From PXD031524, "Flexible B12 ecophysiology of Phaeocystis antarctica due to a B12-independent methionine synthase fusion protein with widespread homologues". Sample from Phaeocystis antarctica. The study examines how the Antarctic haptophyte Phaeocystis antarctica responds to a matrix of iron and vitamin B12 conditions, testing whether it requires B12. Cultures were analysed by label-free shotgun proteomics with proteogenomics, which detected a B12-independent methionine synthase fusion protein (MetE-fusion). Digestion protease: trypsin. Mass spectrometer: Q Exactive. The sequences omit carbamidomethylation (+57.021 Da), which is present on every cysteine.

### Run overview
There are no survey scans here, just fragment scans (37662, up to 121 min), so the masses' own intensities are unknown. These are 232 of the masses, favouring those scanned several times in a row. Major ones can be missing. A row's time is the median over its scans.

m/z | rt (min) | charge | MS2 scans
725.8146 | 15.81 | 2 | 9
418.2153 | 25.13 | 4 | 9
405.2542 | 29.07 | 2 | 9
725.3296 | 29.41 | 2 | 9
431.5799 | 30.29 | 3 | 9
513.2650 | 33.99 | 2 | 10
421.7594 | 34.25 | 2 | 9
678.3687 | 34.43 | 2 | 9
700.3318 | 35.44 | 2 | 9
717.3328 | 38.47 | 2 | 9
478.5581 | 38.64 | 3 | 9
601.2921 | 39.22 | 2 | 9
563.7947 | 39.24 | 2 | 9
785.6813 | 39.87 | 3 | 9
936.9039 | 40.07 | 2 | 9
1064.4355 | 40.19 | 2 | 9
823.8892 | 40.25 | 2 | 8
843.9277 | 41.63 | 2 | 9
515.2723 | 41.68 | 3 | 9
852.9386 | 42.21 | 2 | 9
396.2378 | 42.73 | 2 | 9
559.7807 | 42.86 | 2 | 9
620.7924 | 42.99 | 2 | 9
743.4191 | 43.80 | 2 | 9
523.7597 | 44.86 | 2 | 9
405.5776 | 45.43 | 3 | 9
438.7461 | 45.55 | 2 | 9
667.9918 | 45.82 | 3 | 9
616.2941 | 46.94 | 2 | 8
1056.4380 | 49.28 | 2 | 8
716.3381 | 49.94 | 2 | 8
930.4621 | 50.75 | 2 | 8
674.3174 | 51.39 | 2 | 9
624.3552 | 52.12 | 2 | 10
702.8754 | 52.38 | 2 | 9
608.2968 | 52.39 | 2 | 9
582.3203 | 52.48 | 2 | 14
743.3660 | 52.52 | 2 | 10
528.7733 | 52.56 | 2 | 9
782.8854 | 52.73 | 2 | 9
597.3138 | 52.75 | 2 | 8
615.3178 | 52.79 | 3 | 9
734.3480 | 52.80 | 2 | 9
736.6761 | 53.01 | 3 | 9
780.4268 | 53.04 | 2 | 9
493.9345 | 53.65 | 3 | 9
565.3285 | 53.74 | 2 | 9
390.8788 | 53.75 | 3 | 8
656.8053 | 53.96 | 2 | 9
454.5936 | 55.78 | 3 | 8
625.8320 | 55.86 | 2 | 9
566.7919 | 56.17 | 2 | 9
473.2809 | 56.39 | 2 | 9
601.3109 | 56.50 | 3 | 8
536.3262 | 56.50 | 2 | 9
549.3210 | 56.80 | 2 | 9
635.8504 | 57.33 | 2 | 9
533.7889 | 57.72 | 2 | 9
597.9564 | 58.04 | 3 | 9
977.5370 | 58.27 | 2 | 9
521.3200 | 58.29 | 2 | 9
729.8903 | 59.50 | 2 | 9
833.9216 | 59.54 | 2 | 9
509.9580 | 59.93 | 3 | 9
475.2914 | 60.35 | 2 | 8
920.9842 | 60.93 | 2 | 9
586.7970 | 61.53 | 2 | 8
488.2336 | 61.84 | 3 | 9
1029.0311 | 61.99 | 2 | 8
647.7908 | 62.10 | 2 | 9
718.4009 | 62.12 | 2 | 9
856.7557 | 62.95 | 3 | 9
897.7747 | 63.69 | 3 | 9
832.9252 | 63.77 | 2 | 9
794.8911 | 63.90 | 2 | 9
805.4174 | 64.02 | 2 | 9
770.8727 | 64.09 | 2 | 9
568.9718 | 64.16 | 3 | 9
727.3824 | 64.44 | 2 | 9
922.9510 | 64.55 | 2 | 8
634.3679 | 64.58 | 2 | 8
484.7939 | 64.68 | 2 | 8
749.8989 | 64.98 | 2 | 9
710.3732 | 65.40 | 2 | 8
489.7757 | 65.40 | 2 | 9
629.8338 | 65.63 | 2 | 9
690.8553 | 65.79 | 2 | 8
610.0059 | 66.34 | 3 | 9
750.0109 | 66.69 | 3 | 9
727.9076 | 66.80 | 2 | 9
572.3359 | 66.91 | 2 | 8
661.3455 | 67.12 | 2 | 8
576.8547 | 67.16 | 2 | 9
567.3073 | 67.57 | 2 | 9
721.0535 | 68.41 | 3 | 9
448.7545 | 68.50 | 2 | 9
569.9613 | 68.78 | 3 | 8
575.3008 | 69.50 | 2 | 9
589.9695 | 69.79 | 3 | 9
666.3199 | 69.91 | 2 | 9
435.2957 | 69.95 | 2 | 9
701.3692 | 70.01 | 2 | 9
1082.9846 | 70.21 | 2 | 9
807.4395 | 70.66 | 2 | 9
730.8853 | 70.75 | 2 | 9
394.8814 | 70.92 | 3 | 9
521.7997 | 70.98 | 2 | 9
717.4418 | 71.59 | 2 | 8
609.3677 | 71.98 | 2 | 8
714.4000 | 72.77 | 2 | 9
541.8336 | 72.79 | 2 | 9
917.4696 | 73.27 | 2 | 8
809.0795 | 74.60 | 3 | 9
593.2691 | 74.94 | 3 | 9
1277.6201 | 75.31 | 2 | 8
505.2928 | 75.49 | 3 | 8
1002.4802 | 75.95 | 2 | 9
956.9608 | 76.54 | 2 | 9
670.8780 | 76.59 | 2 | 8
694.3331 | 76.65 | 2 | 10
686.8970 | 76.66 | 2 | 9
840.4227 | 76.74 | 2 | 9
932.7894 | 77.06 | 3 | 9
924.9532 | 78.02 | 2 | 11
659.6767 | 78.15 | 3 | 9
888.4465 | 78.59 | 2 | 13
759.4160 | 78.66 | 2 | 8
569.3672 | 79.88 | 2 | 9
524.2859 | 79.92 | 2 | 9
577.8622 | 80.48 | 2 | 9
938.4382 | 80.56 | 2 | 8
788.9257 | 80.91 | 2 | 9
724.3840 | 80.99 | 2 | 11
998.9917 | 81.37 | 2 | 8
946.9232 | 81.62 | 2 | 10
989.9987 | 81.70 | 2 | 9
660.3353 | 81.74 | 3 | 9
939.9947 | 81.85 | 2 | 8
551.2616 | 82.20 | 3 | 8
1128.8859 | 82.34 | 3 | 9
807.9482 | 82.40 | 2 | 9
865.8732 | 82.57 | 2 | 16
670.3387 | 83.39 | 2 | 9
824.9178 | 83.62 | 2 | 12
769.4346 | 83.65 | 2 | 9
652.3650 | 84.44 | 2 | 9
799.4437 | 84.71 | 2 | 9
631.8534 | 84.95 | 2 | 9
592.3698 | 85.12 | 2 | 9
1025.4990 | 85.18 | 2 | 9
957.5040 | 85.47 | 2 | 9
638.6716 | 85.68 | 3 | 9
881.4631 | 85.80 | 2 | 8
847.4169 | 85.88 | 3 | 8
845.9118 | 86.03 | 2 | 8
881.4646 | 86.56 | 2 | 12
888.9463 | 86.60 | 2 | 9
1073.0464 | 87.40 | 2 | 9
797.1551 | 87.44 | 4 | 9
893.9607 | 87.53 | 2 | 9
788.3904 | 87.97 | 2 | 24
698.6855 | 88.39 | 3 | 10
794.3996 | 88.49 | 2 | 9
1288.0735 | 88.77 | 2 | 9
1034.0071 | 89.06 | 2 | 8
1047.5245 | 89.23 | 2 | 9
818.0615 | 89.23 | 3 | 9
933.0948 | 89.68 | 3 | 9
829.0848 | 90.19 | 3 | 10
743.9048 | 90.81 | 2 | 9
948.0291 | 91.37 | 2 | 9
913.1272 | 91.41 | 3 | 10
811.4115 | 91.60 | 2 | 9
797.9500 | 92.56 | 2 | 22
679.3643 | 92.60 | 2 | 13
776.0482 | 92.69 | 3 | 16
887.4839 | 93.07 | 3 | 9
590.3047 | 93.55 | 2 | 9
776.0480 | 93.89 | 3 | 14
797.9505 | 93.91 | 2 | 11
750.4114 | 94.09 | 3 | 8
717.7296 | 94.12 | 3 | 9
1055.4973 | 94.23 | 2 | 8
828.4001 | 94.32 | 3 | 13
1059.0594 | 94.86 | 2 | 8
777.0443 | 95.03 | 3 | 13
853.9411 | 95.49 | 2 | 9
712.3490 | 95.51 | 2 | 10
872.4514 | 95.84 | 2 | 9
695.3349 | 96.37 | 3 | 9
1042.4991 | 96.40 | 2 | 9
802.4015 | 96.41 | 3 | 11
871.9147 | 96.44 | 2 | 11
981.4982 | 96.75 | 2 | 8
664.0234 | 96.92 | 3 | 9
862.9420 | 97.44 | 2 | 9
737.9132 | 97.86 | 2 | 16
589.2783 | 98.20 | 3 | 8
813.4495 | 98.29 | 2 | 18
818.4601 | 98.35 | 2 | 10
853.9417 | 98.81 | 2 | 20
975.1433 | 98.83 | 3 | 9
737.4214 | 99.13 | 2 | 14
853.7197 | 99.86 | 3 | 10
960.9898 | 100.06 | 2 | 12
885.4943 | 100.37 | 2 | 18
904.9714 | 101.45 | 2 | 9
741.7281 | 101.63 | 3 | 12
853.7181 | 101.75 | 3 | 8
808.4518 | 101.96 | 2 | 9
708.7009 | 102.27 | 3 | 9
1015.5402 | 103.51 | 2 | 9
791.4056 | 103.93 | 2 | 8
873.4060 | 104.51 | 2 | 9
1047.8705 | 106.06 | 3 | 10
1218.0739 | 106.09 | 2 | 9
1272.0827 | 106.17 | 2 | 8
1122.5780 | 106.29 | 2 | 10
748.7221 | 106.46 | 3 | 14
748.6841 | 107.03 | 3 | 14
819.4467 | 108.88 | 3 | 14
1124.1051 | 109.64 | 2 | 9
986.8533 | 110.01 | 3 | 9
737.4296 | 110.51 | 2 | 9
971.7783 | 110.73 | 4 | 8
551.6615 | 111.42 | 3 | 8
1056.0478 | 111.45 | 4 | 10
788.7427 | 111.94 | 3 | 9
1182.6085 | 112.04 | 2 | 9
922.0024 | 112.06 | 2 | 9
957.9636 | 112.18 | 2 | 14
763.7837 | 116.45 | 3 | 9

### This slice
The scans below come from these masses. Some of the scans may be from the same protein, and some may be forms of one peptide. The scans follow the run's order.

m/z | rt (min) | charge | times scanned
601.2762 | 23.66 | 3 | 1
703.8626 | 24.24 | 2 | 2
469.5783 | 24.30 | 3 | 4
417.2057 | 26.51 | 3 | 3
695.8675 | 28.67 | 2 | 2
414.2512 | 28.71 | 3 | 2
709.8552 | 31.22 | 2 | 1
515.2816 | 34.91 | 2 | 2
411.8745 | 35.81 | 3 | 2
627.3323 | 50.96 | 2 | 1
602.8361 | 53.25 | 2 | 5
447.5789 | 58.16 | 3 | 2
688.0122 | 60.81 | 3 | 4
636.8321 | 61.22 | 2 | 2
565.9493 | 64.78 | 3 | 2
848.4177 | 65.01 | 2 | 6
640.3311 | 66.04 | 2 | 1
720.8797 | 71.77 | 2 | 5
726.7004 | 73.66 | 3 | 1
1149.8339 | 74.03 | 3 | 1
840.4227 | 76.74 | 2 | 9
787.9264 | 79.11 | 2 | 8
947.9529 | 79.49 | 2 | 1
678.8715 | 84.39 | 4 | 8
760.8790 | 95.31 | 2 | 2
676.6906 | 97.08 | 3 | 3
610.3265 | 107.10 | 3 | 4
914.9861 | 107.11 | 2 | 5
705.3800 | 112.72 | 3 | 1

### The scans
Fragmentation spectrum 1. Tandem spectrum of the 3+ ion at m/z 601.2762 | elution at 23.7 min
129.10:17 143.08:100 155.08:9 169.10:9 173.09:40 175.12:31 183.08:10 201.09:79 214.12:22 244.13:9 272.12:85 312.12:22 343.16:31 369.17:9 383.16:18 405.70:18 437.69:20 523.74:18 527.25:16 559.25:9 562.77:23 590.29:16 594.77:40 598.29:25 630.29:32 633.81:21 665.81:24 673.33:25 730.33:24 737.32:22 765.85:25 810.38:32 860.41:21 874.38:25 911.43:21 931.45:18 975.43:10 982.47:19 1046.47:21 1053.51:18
Peak annotations: y1+ +R 175.12 | y5+ 590.29 | y6+ +M(+15.99) 737.32 | y7+ +H 874.38 | y7++ 437.69 | y8+ +T 975.43 | y9+ +A 1046.47 | y9++ 523.74 | y10++ +A 559.25 | y11++ +A 594.77 | y12++ +A 630.29 | y13++ +A 665.81 | y14++ +E 730.33 | y15++ +A 765.85 | b2+ +AA 143.08 | b3+ +E 272.12 | b4+ +A 343.16 | y6-CH4SO+ 673.33 | y7-CH4SO+ 810.38 | y7-CH4SO++ 405.70 | y8-CH4SO+ 911.43 | y9-CH4SO+ 982.47 | y10-CH4SO+ 1053.51 | y10-CH4SO++ 527.25 | y11-CH4SO++ 562.77 | y12-CH4SO++ 598.29 | y13-CH4SO++ 633.81 | a3+ 244.13 | internal-AT-H2O 155.08 | internal-AT 173.09 | internal-AE-H2O 183.08 | internal-AE 201.09 | internal-AAA 214.12
Potential peptides:
- AAEAEAAAAATHM(+15.99)NTAER | firm
From: Uncharacterized protein (PANT1444_LOCUS14093, A0A7S0EY46)

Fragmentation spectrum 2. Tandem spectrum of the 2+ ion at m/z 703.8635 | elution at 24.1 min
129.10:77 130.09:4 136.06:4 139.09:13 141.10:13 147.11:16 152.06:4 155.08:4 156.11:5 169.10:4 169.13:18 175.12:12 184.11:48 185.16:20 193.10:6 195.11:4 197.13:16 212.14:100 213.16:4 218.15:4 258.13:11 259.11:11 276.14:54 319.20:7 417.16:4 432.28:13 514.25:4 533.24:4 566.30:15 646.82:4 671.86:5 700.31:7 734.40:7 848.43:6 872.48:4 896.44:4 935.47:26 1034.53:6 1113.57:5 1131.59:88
Peak annotations: y1+ +K 147.11 | y2+ +A 218.15 | y3+ +T 319.20 | y4+ +L 432.28 | y8+ 848.43 | y9+ +S 935.47 | y10+ +V 1034.53 | y11+ +P 1131.59 | y11++ 566.30 | b2+ +M(+15.99)K 276.14 | y1-H2O+ 129.10 | y1-NH3+ 130.09 | y11-H2O+ 1113.57 | b2-CH4SO+ 212.14 | b2-H2O+ 258.13 | b2-NH3+ 259.11 | p-CH4SO++ 671.86 | internal-PV-CO 169.13 | internal-PV 197.13 | internal-TEAD 417.16 | internal-PVSTE 514.25
Potential peptides:
- M(+15.99)KPVSTEADLTAK | firm
From: ABC transporter domain-containing protein (PANT1444_LOCUS2853, A0A7S0E382)

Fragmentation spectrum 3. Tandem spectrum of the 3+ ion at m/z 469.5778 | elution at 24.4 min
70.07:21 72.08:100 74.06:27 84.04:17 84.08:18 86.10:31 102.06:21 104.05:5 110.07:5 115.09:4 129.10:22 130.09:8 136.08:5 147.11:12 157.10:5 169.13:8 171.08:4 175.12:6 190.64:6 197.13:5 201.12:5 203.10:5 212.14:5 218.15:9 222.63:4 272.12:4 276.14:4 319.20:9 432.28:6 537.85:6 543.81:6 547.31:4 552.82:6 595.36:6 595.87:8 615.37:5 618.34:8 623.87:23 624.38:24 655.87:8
Same neutral mass as scan 2, at another charge and at about the same time. The peaks in common include that scan's b2+, y1+, y2+, y3+ and y4+.
Peak annotations: y1+ +K 147.11 | y1++ 74.06 | y2+ +A 218.15 | y3+ +T 319.20 | y4+ +L 432.28 | y5+ +D 547.31 | y6+ +A 618.34 | b2+ +M(+15.99)K 276.14 | y1-H2O+ 129.10 | y1-NH3+ 130.09 | y2-NH3+ 201.12 | b2-CH4SO+ 212.14 | internal-PV-CO 169.13 | internal-PV 197.13 | imm(P) 70.07 | imm(V) 72.08 | imm(E-H2O) 84.04 | imm(K-NH3) 84.08 | imm(L/I) 86.10 | imm(E) 102.06 | imm(M) 104.05
Potential peptides:
- M(+15.99)KPVSTEADLTAK | firm
From: ABC transporter domain-containing protein (PANT1444_LOCUS2853, A0A7S0E382)

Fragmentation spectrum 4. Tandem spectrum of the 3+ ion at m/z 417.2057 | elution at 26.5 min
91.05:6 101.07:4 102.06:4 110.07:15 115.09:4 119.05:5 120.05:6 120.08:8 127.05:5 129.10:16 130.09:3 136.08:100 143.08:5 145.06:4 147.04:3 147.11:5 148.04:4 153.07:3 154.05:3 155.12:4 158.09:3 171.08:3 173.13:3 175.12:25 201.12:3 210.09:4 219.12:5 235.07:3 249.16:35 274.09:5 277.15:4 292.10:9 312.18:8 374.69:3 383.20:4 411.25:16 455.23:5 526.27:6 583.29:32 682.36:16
Peak annotations: y1+ +R 175.12 | y2+ +H 312.18 | y3+ +V 411.25 | y4+ +D 526.27 | y5+ +G 583.29 | y6+ +V 682.36 | b2+ +YI 277.15 | y1-NH3+ 158.09 | a2+ 249.16 | internal-GS-H2O 127.05 | internal-GS 145.06 | internal-SM(+15.99) 235.07 | internal-GSM(+15.99)-H2O 274.09 | internal-GSM(+15.99) 292.10 | imm(H) 110.07 | imm(Y) 136.08
Potential peptides:
- YIGSM(+15.99)VGDVHR | firm
From: fructose-bisphosphatase (PANT1444_LOCUS13272, A0A7S0EVS8)

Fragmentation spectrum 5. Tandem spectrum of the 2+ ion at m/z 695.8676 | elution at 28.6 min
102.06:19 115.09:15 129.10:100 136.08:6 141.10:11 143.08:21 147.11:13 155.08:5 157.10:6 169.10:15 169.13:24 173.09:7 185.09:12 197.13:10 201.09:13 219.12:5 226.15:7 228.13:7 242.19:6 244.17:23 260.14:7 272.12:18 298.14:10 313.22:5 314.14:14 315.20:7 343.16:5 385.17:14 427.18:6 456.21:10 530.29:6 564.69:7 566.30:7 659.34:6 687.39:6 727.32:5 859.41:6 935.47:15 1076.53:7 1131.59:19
Against scan 2, this peptide measures about 15.99 Da lighter. Recurring here: scan 2's y1+, y9+, y11+ and y11++. Moved by the same mass: that scan's b2+ to 260.14.
Peak annotations: y1+ +K 147.11 | y9+ 935.47 | y11+ +PV 1131.59 | y11++ 566.30 | b2+ +MK 260.14 | y1-H2O+ 129.10 | imm(E) 102.06
Potential peptides:
- MKPVSTEADLTAK | good
From: ABC transporter domain-containing protein (PANT1444_LOCUS2853, A0A7S0E382)

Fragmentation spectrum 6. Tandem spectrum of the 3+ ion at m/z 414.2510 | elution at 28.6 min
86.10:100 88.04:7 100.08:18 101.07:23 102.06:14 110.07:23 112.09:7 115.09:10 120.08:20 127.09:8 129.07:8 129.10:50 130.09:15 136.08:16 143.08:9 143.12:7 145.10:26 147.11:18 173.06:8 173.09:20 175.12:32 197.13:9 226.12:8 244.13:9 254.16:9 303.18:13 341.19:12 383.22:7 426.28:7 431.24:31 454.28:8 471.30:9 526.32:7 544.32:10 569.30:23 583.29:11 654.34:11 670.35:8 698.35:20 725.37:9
Peak annotations: y1+ +K 147.11 | b2+ +AT 173.09 | y1-H2O+ 129.10 | y1-NH3+ 130.09 | y2-NH3+ 244.13 | y9-NH3++ 526.32 | a2+ 145.10 | imm(L/I) 86.10 | imm(Q) 101.07 | imm(R-NH3) 112.09
Potential peptides:
- ATQLVRPLTNK | tentative
From: ABC transporter domain-containing protein (PANT1444_LOCUS2853, A0A7S0E382), if the peptide is right

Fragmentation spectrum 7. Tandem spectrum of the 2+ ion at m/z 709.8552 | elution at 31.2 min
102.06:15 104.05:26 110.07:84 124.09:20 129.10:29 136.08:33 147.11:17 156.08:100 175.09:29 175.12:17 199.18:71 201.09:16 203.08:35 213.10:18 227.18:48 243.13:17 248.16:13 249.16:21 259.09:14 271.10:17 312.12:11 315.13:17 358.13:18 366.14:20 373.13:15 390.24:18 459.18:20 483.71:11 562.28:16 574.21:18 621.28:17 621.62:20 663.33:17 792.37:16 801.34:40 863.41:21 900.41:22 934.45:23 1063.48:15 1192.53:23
Peak annotations: y1+ +K 147.11 | y2+ +T 248.16 | y4+ +AA 390.24 | y6+ +GD 562.28 | y7+ +T 663.33 | y8+ +E 792.37 | y9+ +A 863.41 | y10+ +A 934.45 | y11+ +E 1063.48 | y12+ +E 1192.53 | b2+ +LL 227.18 | y1-H2O+ 129.10 | a2+ 199.18 | internal-GDAA 315.13 | imm(E) 102.06
Potential peptides:
- LLEEAAETGDAATK | firm
From: Uncharacterized protein (PANT1444_LOCUS14093, A0A7S0EY46)

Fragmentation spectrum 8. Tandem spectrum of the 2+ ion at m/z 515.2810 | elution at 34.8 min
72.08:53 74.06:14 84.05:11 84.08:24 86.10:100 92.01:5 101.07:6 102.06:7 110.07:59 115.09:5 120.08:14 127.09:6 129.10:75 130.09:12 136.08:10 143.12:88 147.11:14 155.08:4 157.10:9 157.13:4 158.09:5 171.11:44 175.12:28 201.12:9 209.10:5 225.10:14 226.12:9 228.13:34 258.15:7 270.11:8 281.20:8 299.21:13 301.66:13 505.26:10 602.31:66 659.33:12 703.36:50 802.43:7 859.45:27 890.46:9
Peak annotations: y1+ +R 175.12 | y4+ +QMA 505.26 | y5+ +P 602.31 | y5++ 301.66 | y6+ +T 703.36 | y7+ +V 802.43 | y8+ +G 859.45 | b2+ +GL 171.11 | b3+ +G 228.13 | y1-NH3+ 158.09 | a2+ 143.12 | internal-GV-CO 129.10 | internal-GV 157.10 | internal-VT 201.12 | internal-PQ 226.12 | internal-GVT 258.15 | imm(V) 72.08 | imm(T) 74.06 | imm(Q-NH3) 84.05 | imm(L/I) 86.10 | imm(Q) 101.07
Potential peptides:
- GLGVTPQMAR | firm
From: ABC transporter domain-containing protein (PANT1444_LOCUS2853, A0A7S0E382)

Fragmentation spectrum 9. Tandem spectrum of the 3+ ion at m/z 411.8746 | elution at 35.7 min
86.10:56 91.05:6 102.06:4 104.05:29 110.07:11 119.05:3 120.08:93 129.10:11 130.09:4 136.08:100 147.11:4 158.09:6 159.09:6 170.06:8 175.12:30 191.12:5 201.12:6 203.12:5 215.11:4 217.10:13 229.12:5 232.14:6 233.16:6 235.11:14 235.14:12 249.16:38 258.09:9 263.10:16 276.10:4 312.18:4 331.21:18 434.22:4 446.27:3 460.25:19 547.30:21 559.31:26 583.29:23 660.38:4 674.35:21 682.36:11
Compared with scan 4, this peptide measures about 15.99 Da lighter. Recurring here: that scan's y1+, y2+, y5+ and y6+.
Peak annotations: y1+ +R 175.12 | y2+ +H 312.18 | y5+ +GDV 583.29 | y6+ +V 682.36 | y1-NH3+ 158.09 | a2+ 249.16 | internal-GSM-H2O 258.09 | internal-GSM 276.10 | imm(L/I) 86.10 | imm(M) 104.05 | imm(H) 110.07 | imm(Y) 136.08
Potential peptides:
- YIGSMVGDVHR | good
From: fructose-bisphosphatase (PANT1444_LOCUS13272, A0A7S0EVS8)

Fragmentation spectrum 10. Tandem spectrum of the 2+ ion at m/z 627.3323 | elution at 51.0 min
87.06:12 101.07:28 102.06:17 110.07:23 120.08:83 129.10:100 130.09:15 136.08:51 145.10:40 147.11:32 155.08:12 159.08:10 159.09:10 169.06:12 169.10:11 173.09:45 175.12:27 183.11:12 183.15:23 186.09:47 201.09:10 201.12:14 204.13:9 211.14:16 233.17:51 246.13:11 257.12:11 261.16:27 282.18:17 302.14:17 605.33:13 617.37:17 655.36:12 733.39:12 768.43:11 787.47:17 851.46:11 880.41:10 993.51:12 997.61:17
Peak annotations: y1+ +K 147.11 | y2+ +G 204.13 | y6+ 605.33 | y7+ +Q 733.39 | y8+ +M(+15.99) 880.41 | y9+ +L 993.51 | b2+ +LF 261.16 | y1-H2O+ 129.10 | y1-NH3+ 130.09 | a2+ 233.17 | imm(N) 87.06 | imm(Q) 101.07 | imm(F) 120.08
Potential peptides:
- LFLM(+15.99)QSLNSGK | firm
From: MPN domain-containing protein (PANT1444_LOCUS22135, A0A7S0NGY4)
Probable co-eluting peptide: GQAPLAVAQASLK, charge 2, m/z 627.37; its peaks: b2+ 186.09 | b3+ 257.12 | y6+ 617.37 | y8+ 787.47 | y10+ 997.61

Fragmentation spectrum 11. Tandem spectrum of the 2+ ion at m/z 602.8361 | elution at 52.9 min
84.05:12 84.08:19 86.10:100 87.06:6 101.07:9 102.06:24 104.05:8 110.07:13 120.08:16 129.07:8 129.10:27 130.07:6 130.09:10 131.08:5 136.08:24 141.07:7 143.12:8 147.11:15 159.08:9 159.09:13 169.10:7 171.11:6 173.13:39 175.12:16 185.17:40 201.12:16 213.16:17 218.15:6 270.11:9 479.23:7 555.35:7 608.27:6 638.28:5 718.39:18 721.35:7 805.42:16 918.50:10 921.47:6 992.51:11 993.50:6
Peak annotations: y1+ +K 147.11 | y2+ +A 218.15 | y4+ +TC 479.23 | y5+ +E 608.27 | y8+ +SLL 921.47 | y9+ +A 992.51 | b2+ +VI 213.16 | y1-H2O+ 129.10 | y1-NH3+ 130.09 | y2-NH3+ 201.12 | a2+ 185.17 | internal-AS-CO 131.08 | internal-AS-H2O 141.07 | internal-AS 159.08 | imm(E-H2O) 84.05 | imm(K-NH3) 84.08 | imm(L/I) 86.10 | imm(E) 102.06
Potential peptides:
- VIASLLETCAK | firm
From: ABC transporter domain-containing protein (PANT1444_LOCUS2853, A0A7S0E382)

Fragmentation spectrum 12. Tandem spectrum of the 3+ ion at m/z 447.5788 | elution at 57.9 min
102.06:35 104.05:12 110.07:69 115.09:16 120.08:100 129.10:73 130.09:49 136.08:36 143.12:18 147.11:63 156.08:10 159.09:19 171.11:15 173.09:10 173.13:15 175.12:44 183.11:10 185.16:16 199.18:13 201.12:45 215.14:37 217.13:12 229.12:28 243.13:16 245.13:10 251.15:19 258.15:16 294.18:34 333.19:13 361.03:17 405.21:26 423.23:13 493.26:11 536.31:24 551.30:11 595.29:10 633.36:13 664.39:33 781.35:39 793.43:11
Peak annotations: y1+ +K 147.11 | y4+ +FLE 536.31 | y5+ +P 633.36 | y8++ +HTN 493.26 | b2+ +LE 243.13 | y1-H2O+ 129.10 | y1-NH3+ 130.09 | y2-H2O+ 258.15 | a2+ 215.14 | imm(E) 102.06 | imm(H) 110.07 | imm(F) 120.08
Potential peptides:
- LELHTNPFLEK | firm
From: MPN domain-containing protein (PANT1444_LOCUS22135, A0A7S0NGY4)

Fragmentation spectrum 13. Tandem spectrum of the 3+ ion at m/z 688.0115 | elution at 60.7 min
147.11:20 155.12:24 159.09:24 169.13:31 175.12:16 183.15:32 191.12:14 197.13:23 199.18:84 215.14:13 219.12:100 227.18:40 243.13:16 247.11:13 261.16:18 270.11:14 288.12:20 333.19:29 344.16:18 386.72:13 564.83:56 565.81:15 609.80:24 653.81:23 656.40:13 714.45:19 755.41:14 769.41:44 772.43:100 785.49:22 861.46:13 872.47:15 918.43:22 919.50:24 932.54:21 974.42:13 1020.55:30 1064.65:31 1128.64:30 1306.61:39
Peak annotations: y1+ +K 147.11 | y2+ +W 333.19 | y11+ 1306.61 | y11++ 653.81 | y16++ 918.43 | b2+ +LL 227.18 | a2+ 199.18 | internal-TGE-H2O 270.11 | internal-TGE 288.12 | imm(W) 159.09
Potential peptides:
- LLTGELEPDKCSTGEVWK | tentative
From: ABC transporter domain-containing protein (PANT1444_LOCUS2853, A0A7S0E382), if the peptide is right

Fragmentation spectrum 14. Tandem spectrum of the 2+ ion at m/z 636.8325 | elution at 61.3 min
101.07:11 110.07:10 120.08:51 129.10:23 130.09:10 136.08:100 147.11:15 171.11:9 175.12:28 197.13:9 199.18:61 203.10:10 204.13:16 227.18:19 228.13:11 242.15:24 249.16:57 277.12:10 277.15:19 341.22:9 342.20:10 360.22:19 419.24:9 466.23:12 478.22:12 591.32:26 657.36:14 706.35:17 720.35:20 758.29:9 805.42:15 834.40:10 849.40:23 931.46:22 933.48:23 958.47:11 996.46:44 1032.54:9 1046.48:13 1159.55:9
Peak annotations: y1+ +K 147.11 | y2+ +G 204.13 | y4+ +GV 360.22 | y8+ 834.40 | y9+ +P 931.46 | y9++ 466.23 | y10+ +D 1046.48 | b2+ +LL 227.18 | b3+ +D 342.20 | y1-H2O+ 129.10 | y1-NH3+ 130.09 | a2+ 199.18
Potential peptides:
- LLDPDEMVGVGK | firm
From: Calponin-homology (CH) domain-containing protein (PANT1444_LOCUS19123, A0A7S0I0Z6)

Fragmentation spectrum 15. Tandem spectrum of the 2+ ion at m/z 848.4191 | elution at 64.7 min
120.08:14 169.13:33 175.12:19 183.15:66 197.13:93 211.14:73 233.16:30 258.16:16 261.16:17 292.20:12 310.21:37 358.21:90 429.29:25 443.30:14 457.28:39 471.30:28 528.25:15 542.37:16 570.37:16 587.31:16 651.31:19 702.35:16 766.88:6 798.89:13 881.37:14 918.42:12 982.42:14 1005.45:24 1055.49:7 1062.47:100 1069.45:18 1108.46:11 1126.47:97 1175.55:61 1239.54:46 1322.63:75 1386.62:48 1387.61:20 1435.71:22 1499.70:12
Peak annotations: y1+ +R 175.12 | y5+ 651.31 | y7+ +DD 881.37 | y8+ +T 982.42 | y9+ +S 1069.45 | y10+ +G 1126.47 | y11+ +L 1239.54 | y12+ +F 1386.62 | y13+ +I 1499.70 | y14++ +P 798.89 | b2+ +VP 197.13 | b3+ +I 310.21 | b4+ +F 457.28 | b5+ +L 570.37 | y2-CH4SO+ 258.16 | y5-CH4SO+ 587.31 | y8-CH4SO+ 918.42 | y9-CH4SO+ 1005.45 | y10-CH4SO+ 1062.47 | y10-H2O+ 1108.46 | y11-CH4SO+ 1175.55 | y12-CH4SO+ 1322.63 | y13-CH4SO+ 1435.71 | y14-CH4SO++ 766.88 | b3-H2O+ 292.20 | a2+ 169.13 | a4+ 429.29 | a5+ 542.37 | internal-PI-CO 183.15 | internal-PI 211.14 | internal-IF-CO 233.16 | internal-IF 261.16 | internal-PIF 358.21 | internal-PIFL 471.30 | imm(F) 120.08
Potential peptides:
- VPIFLGSTDDVTEM(+15.99)R | firm
From: fructose-bisphosphatase (PANT1444_LOCUS13272, A0A7S0EVS8)

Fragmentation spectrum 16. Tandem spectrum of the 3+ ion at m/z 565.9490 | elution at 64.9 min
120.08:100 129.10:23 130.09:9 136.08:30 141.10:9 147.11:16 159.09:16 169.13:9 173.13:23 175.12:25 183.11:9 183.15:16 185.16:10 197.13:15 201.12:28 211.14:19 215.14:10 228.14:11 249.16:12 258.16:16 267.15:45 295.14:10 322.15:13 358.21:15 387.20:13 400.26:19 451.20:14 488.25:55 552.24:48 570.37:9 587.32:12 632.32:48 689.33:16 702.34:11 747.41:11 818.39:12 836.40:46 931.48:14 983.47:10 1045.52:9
Same neutral mass as scan 15, in a different charge state and at about the same time. Shared peaks include scan 15's b2+, b5+ and y1+.
Peak annotations: y1+ +R 175.12 | y2+ +M(+15.99) 322.15 | y3+ +E 451.20 | y4+ +T 552.24 | b2+ +VP 197.13 | b5+ +IFL 570.37 | b10+ 1045.52 | y2-CH4SO+ 258.16 | y3-CH4SO+ 387.20 | y4-CH4SO+ 488.25 | y5-CH4SO+ 587.32 | y6-CH4SO+ 702.34 | a2+ 169.13 | internal-PIF 358.21 | imm(F) 120.08
Potential peptides:
- VPIFLGSTDDVTEM(+15.99)R | firm
From: fructose-bisphosphatase (PANT1444_LOCUS13272, A0A7S0EVS8)

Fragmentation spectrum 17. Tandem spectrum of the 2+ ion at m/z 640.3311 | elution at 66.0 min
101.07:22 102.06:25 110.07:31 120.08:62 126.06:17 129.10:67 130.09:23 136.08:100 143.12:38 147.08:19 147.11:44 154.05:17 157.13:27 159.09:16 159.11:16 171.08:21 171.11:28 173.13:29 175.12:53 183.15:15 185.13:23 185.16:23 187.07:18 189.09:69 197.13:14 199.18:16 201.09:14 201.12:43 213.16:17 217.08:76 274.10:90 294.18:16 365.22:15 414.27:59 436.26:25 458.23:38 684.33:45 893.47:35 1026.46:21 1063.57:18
Peak annotations: y1+ +K 147.11 | y2+ +F 294.18 | y3+ +A 365.22 | y4+ +A 436.26 | y9+ 893.47 | y11+ +GL 1063.57 | b2+ +SE 217.08 | b3+ +G 274.10 | y1-H2O+ 129.10 | y1-NH3+ 130.09 | a2+ 189.09 | imm(E) 102.06 | imm(F) 120.08
Potential peptides:
- SEGLSDAAIAAFK | firm
From: UTP--glucose-1-phosphate uridylyltransferase (PANT1444_LOCUS7698, A0A7S0EGG7)

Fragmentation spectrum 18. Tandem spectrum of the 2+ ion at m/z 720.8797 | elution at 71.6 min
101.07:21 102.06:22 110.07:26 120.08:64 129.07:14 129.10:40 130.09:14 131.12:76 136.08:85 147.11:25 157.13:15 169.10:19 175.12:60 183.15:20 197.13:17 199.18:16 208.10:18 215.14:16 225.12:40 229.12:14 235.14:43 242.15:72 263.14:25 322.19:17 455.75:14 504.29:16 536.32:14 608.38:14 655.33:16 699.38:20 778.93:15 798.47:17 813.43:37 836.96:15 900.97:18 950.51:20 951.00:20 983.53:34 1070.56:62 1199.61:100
Peak annotations: y1+ +R 175.12 | y2+ +F 322.19 | y4+ +TI 536.32 | y5+ +Y 699.38 | y6+ +N 813.43 | y8+ +GL 983.53 | y9+ +S 1070.56 | y10+ +E 1199.61 | b2+ +LQ 242.15 | y11-H2O++ 655.33 | b2-NH3+ 225.12 | internal-TI-H2O 197.13 | internal-TI 215.14 | imm(Q) 101.07 | imm(E) 102.06 | imm(F) 120.08 | imm(Y) 136.08
Potential peptides:
- LQESGLNYTIFR | firm
From: Ycf39 (ycf39, G9FI43)

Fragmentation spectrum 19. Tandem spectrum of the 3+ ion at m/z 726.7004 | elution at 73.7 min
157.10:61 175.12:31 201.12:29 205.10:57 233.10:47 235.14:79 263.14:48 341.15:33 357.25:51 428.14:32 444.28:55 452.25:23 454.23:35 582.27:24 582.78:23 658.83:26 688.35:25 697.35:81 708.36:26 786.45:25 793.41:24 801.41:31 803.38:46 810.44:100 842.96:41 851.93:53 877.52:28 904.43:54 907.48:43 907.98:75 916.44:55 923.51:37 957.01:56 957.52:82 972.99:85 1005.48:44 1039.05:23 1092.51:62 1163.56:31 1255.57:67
Peak annotations: none made
Potential peptides: none found

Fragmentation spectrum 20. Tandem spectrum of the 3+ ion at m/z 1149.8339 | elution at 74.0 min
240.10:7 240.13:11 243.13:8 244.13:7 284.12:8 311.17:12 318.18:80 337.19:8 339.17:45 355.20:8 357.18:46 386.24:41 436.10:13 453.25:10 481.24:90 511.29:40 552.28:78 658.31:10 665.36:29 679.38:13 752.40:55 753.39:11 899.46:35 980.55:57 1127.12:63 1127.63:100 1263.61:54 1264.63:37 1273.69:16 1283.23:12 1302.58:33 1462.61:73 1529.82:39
Peak annotations: y3+ +GNK 318.18 | y4+ +Y 481.24 | y5+ +A 552.28 | y6+ +L 665.36 | y7+ +S 752.40 | y8+ +F 899.46 | y11+ +DCQ 1302.58 | y12+ +C 1462.61 | b3+ +EVQ 357.18 | y2-NH3+ 244.13 | b3-H2O+ 339.17 | internal-IE 243.13 | internal-CDC 436.10
Potential peptides:
- EVQIEEEKEEADDAEQLCDCQFSLAYGNK | good
From: ABC transporter domain-containing protein (PANT1444_LOCUS2853, A0A7S0E382)

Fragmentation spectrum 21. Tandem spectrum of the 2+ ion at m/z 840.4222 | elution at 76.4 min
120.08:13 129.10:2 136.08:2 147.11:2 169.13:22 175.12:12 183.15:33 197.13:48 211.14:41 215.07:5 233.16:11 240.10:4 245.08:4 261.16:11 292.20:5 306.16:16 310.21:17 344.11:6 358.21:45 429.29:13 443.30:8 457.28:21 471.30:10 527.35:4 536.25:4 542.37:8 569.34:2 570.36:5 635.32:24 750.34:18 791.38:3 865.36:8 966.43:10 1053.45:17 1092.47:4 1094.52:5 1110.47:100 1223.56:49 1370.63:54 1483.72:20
Relative to scan 15, the neutral mass is about 15.99 Da lighter. Recurring here: that scan's b2+, b3+, b4+, b5+ and y1+. Moved by the same mass: scan 15's y5+ to 635.32, y8+ to 966.43, y9+ to 1053.45, y10+ to 1110.47, y11+ to 1223.56.
Peak annotations: y1+ +R 175.12 | y2+ +M 306.16 | y4+ +TE 536.25 | y5+ +V 635.32 | y6+ +D 750.34 | y8+ +TD 966.43 | y9+ +S 1053.45 | y10+ +G 1110.47 | y11+ +L 1223.56 | y12+ +F 1370.63 | y13+ +I 1483.72 | b2+ +VP 197.13 | b3+ +I 310.21 | b4+ +F 457.28 | b5+ +L 570.36 | y10-H2O+ 1092.47 | b3-H2O+ 292.20 | a2+ 169.13 | a4+ 429.29 | a5+ 542.37 | internal-PI-CO 183.15 | internal-PI 211.14 | internal-IF-CO 233.16 | internal-IF 261.16 | internal-PIF 358.21 | internal-PIFL 471.30 | imm(F) 120.08
Potential peptides:
- VPIFLGSTDDVTEMR | firm
From: fructose-bisphosphatase (PANT1444_LOCUS13272, A0A7S0EVS8)

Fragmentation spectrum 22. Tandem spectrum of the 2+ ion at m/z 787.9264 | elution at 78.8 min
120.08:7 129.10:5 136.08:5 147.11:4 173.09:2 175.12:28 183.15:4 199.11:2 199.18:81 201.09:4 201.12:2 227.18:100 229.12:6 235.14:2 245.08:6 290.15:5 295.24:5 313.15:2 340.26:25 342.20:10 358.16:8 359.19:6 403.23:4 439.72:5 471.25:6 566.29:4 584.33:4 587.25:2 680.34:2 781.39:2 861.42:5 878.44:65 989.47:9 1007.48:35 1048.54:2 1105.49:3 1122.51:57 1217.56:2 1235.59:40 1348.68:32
Peak annotations: y1+ +R 175.12 | y2+ +D 290.15 | y3+ +L 403.23 | y4+ +Y 566.29 | y5+ +N 680.34 | y6+ +T 781.39 | y7+ +P 878.44 | y7++ 439.72 | y8+ +E 1007.48 | y9+ +D 1122.51 | y10+ +L 1235.59 | y11+ +I 1348.68 | b2+ +II 227.18 | b3+ +I 340.26 | y7-NH3+ 861.42 | y8-H2O+ 989.47 | a2+ 199.18 | internal-PT 199.11 | internal-LD-CO 201.12 | internal-LD 229.12 | internal-DE 245.08 | internal-PTN 313.15 | internal-ILD 342.20 | internal-LDE 358.16 | internal-ILDE 471.25 | imm(Y) 136.08
Potential peptides:
- IIILDEPTNYLDR | firm
From: ABC transporter domain-containing protein (PANT1444_LOCUS2853, A0A7S0E382)

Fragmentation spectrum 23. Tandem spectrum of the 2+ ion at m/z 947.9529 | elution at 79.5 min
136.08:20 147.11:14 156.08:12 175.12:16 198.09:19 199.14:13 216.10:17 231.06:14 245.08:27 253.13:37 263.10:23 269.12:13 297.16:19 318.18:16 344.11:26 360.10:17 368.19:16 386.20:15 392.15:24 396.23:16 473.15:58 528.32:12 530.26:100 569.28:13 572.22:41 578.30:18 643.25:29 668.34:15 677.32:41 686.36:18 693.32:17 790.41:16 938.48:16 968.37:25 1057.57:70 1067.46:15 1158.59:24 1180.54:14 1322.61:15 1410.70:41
Peak annotations: y1+ +K 147.11 | y3+ +GN 318.18 | y5+ +PD 530.26 | y6+ +F 677.32 | y7+ +L 790.41 | y10+ +PGI 1057.57 | b2+ +FD 263.10 | b3+ +E 392.15 | internal-QPGI 396.23 | internal-PGILF 528.32
Potential peptides:
- FDEFNGQPGILFPDGNK | firm
From: Uncharacterized protein (PANT1444_LOCUS13040, A0A7S0ETN4)

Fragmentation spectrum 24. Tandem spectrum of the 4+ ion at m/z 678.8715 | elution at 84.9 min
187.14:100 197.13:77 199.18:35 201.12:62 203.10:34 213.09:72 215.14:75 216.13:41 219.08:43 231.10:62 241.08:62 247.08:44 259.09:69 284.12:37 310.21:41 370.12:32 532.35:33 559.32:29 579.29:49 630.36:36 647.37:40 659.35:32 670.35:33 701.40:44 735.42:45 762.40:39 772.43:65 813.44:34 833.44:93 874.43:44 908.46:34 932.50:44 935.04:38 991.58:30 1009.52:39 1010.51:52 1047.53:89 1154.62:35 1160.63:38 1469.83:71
Peak annotations: y5+ 532.35 | y6+ +D 647.37 | y7+ +D 762.40 | y8+ +A 833.44 | y9+ +V 932.50 | y10+ +D 1047.53 | y11+ +I 1160.63 | y14+ +PVL 1469.83 | y14++ 735.42 | y18++ 935.04 | y19++ +L 991.58 | b2+ +LT 215.14 | b2-H2O+ 197.13 | b9-H2O+ 1010.51 | a2+ 187.14 | internal-LS 201.12 | internal-TE-CO 203.10 | internal-TE-H2O 213.09 | internal-SK 216.13 | internal-TE 231.10 | internal-EE-H2O 241.08 | internal-EE 259.09 | internal-PVL 310.21
Potential peptides:
- LTEEEELALSKPVLIDVADDKGVTK | good
From: ABC transporter domain-containing protein (PANT1444_LOCUS2853, A0A7S0E382)

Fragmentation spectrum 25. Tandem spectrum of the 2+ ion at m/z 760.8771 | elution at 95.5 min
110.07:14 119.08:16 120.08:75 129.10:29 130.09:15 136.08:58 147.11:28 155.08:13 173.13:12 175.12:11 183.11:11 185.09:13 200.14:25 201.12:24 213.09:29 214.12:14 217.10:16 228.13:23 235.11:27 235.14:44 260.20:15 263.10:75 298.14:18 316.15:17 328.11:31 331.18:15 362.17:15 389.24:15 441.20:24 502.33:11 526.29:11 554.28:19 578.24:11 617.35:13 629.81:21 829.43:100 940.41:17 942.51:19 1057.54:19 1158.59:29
Peak annotations: y1+ +K 147.11 | y2+ +L 260.20 | y3+ +E 389.24 | y10++ 629.81 | y1-H2O+ 129.10 | y1-NH3+ 130.09 | a2+ 235.14 | imm(F) 120.08 | imm(Y) 136.08
Potential peptides:
- YVPDLM(+15.99)SYFELK | good
From: ABC transporter domain-containing protein (PANT1444_LOCUS2853, A0A7S0E382)

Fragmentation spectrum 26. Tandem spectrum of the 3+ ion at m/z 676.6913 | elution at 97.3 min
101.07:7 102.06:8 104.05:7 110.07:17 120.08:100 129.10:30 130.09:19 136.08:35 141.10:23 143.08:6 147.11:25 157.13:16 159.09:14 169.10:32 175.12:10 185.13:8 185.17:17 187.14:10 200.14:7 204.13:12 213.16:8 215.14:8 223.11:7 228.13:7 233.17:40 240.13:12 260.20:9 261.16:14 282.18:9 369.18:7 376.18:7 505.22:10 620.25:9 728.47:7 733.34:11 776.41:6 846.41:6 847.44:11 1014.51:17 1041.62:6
Peak annotations: y1+ +K 147.11 | y2+ +G 204.13 | y4+ +GD 376.18 | y5+ +E 505.22 | y6+ +D 620.25 | y7+ +L 733.34 | y8+ +I 846.41 | y10+ +PA 1014.51 | b2+ +AL 185.13 | y1-H2O+ 129.10 | y1-NH3+ 130.09 | a2+ 157.13 | internal-LPA 282.18 | imm(E) 102.06
Potential peptides:
- ALSTEGVGSVLPAILDEGDGK | good
From: ABC transporter domain-containing protein (PANT1444_LOCUS2853, A0A7S0E382)

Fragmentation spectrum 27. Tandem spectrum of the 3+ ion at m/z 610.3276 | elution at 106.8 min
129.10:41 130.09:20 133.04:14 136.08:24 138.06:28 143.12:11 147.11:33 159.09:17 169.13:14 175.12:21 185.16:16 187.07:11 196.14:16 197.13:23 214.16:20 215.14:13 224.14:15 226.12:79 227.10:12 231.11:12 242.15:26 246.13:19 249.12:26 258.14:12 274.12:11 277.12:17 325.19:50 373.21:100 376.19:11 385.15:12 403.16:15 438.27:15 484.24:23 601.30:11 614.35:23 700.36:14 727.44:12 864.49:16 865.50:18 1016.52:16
Peak annotations: y1+ +K 147.11 | y3+ +PE 373.21 | y5+ +LQ 614.35 | y6+ +I 727.44 | y8+ +EC 1016.52 | b2+ +EF 277.12 | b3+ +V 376.19 | b5+ +PQ 601.30 | b6+ +V 700.36 | y1-H2O+ 129.10 | y1-NH3+ 130.09 | y2-H2O+ 258.14 | y4-NH3+ 484.24 | a2+ 249.12 | internal-VPQ 325.19 | internal-IEC-H2O 385.15 | internal-IEC 403.16 | internal-PQVI 438.27 | imm(C(cam)) 133.04
Potential peptides:
- EFVPQVIECILQPEK | good
From: ABC transporter domain-containing protein (PANT1444_LOCUS2853, A0A7S0E382)

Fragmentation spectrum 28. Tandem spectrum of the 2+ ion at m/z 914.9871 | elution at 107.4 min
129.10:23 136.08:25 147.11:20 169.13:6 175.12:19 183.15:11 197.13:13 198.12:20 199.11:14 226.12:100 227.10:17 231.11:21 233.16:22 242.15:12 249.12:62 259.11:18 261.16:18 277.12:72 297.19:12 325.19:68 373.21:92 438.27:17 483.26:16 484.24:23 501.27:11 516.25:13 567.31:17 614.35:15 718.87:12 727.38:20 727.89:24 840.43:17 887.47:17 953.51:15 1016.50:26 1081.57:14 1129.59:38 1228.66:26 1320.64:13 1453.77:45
The same neutral mass as scan 27, at another charge. Recurring here: that scan's b2+, y1+, y3+, y5+ and y8+.
Peak annotations: y1+ +K 147.11 | y3+ +PE 373.21 | y4+ +Q 501.27 | y5+ +L 614.35 | y7+ +CI 887.47 | y8+ +E 1016.50 | y9+ +I 1129.59 | y10+ +V 1228.66 | y12+ +PQ 1453.77 | y12++ 727.38 | b2+ +EF 277.12 | y1-H2O+ 129.10 | y4-H2O+ 483.26 | y4-NH3+ 484.24 | y12-NH3++ 718.87 | b2-H2O+ 259.11 | a2+ 249.12 | internal-VP-CO 169.13 | internal-VP 197.13 | internal-PQ-CO 198.12 | internal-PE-CO 199.11 | internal-PQ 226.12 | internal-PE 227.10 | internal-LQ 242.15 | internal-VPQ 325.19 | internal-PQVI 438.27 | internal-IECI 516.25 | internal-PQVIE 567.31
Potential peptides:
- EFVPQVIECILQPEK | good
From: ABC transporter domain-containing protein (PANT1444_LOCUS2853, A0A7S0E382)

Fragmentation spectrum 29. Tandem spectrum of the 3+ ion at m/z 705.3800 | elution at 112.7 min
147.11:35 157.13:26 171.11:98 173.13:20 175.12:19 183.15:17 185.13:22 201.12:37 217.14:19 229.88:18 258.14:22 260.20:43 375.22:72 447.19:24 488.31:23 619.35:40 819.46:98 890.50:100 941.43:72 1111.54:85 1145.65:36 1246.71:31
Peak annotations: y1+ +K 147.11 | y2+ +L 260.20 | y3+ +D 375.22 | y4+ +L 488.31 | y5+ +M 619.35 | y7+ +LS 819.46 | y8+ +A 890.50 | y12+ 1246.71 | b2+ +GL 171.11 | b3+ +S 258.14 | b12+ 1111.54 | internal-AL-CO 157.13 | internal-LS-CO 173.13 | internal-AL 185.13 | internal-LS 201.12 | internal-SMLD 447.19
Potential peptides:
- GLSDTVASHTAALALSMLDLK | firm
From: ABC transporter domain-containing protein (PANT1444_LOCUS2853, A0A7S0E382)

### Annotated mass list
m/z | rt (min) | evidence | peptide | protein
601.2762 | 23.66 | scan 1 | AAEAEAAAAATHM(+15.99)NTAER | Uncharacterized protein (A0A7S0EY46)
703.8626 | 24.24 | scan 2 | M(+15.99)KPVSTEADLTAK | ABC transporter domain-containing protein (A0A7S0E382)
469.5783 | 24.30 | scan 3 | M(+15.99)KPVSTEADLTAK | ABC transporter domain-containing protein (A0A7S0E382)
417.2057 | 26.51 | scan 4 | YIGSM(+15.99)VGDVHR | fructose-bisphosphatase (A0A7S0EVS8)
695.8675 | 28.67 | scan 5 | MKPVSTEADLTAK | ABC transporter domain-containing protein (A0A7S0E382)
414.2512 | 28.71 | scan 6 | ATQLVRPLTNK (uncertain) | ABC transporter domain-containing protein (A0A7S0E382), if the peptide is right
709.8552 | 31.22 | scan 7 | LLEEAAETGDAATK | Uncharacterized protein (A0A7S0EY46)
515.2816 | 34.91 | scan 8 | GLGVTPQMAR | ABC transporter domain-containing protein (A0A7S0E382)
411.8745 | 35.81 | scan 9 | YIGSMVGDVHR | fructose-bisphosphatase (A0A7S0EVS8)
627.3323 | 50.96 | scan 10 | LFLM(+15.99)QSLNSGK | MPN domain-containing protein (A0A7S0NGY4)
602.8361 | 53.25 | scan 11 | VIASLLETCAK | ABC transporter domain-containing protein (A0A7S0E382)
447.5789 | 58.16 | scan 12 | LELHTNPFLEK | MPN domain-containing protein (A0A7S0NGY4)
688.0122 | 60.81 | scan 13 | LLTGELEPDKCSTGEVWK (uncertain) | ABC transporter domain-containing protein (A0A7S0E382), if the peptide is right
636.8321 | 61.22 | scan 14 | LLDPDEMVGVGK | Calponin-homology (CH) domain-containing protein (A0A7S0I0Z6)
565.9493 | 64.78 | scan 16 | VPIFLGSTDDVTEM(+15.99)R | fructose-bisphosphatase (A0A7S0EVS8)
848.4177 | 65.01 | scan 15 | VPIFLGSTDDVTEM(+15.99)R | fructose-bisphosphatase (A0A7S0EVS8)
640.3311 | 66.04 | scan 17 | SEGLSDAAIAAFK | UTP--glucose-1-phosphate uridylyltransferase (A0A7S0EGG7)
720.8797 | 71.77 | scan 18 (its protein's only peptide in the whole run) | LQESGLNYTIFR | ycf39 (rests on one peptide)
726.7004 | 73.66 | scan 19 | no label | -
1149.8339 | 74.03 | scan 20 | EVQIEEEKEEADDAEQLCDCQFSLAYGNK | ABC transporter domain-containing protein (A0A7S0E382)
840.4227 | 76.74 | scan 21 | VPIFLGSTDDVTEMR | fructose-bisphosphatase (A0A7S0EVS8)
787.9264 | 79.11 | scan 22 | IIILDEPTNYLDR | ABC transporter domain-containing protein (A0A7S0E382)
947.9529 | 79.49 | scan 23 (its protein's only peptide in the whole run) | FDEFNGQPGILFPDGNK | Uncharacterized protein (A0A7S0ETN4) (rests on one peptide)
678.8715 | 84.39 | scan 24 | LTEEEELALSKPVLIDVADDKGVTK | ABC transporter domain-containing protein (A0A7S0E382)
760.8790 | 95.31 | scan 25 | YVPDLM(+15.99)SYFELK | ABC transporter domain-containing protein (A0A7S0E382)
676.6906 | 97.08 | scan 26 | ALSTEGVGSVLPAILDEGDGK | ABC transporter domain-containing protein (A0A7S0E382)
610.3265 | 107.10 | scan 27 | EFVPQVIECILQPEK | ABC transporter domain-containing protein (A0A7S0E382)
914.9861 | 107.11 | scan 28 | EFVPQVIECILQPEK | ABC transporter domain-containing protein (A0A7S0E382)
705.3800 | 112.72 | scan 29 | GLSDTVASHTAALALSMLDLK | ABC transporter domain-containing protein (A0A7S0E382)

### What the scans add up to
- Scans 1 and 7: 2 peptides of Uncharacterized protein (PANT1444_LOCUS14093, A0A7S0EY46). These scans cover residues 89-102 and 288-305 of its 358 residues.
- Scans 2, 3, 5, 8, 11, 20, 22, 24, 25, 26, 27, 28 and 29: 10 peptides of ABC transporter domain-containing protein (PANT1444_LOCUS2853, A0A7S0E382). These scans cover residues 110-122, 127-147, 213-227, 356-376, 402-441, 518-527, 643-654, 791-815 and 930-942 of its 1064 residues. Scans 6 and 13 may belong here too.
- Scans 4, 9, 15, 16 and 21: 2 peptides of fructose-bisphosphatase (PANT1444_LOCUS13272, A0A7S0EVS8). These scans cover residues 133-143 and 210-224 of its 230 residues.
- Scans 10 and 12: 2 peptides of MPN domain-containing protein (PANT1444_LOCUS22135, A0A7S0NGY4). These scans cover residues 244-254 and 356-366 of its 368 residues.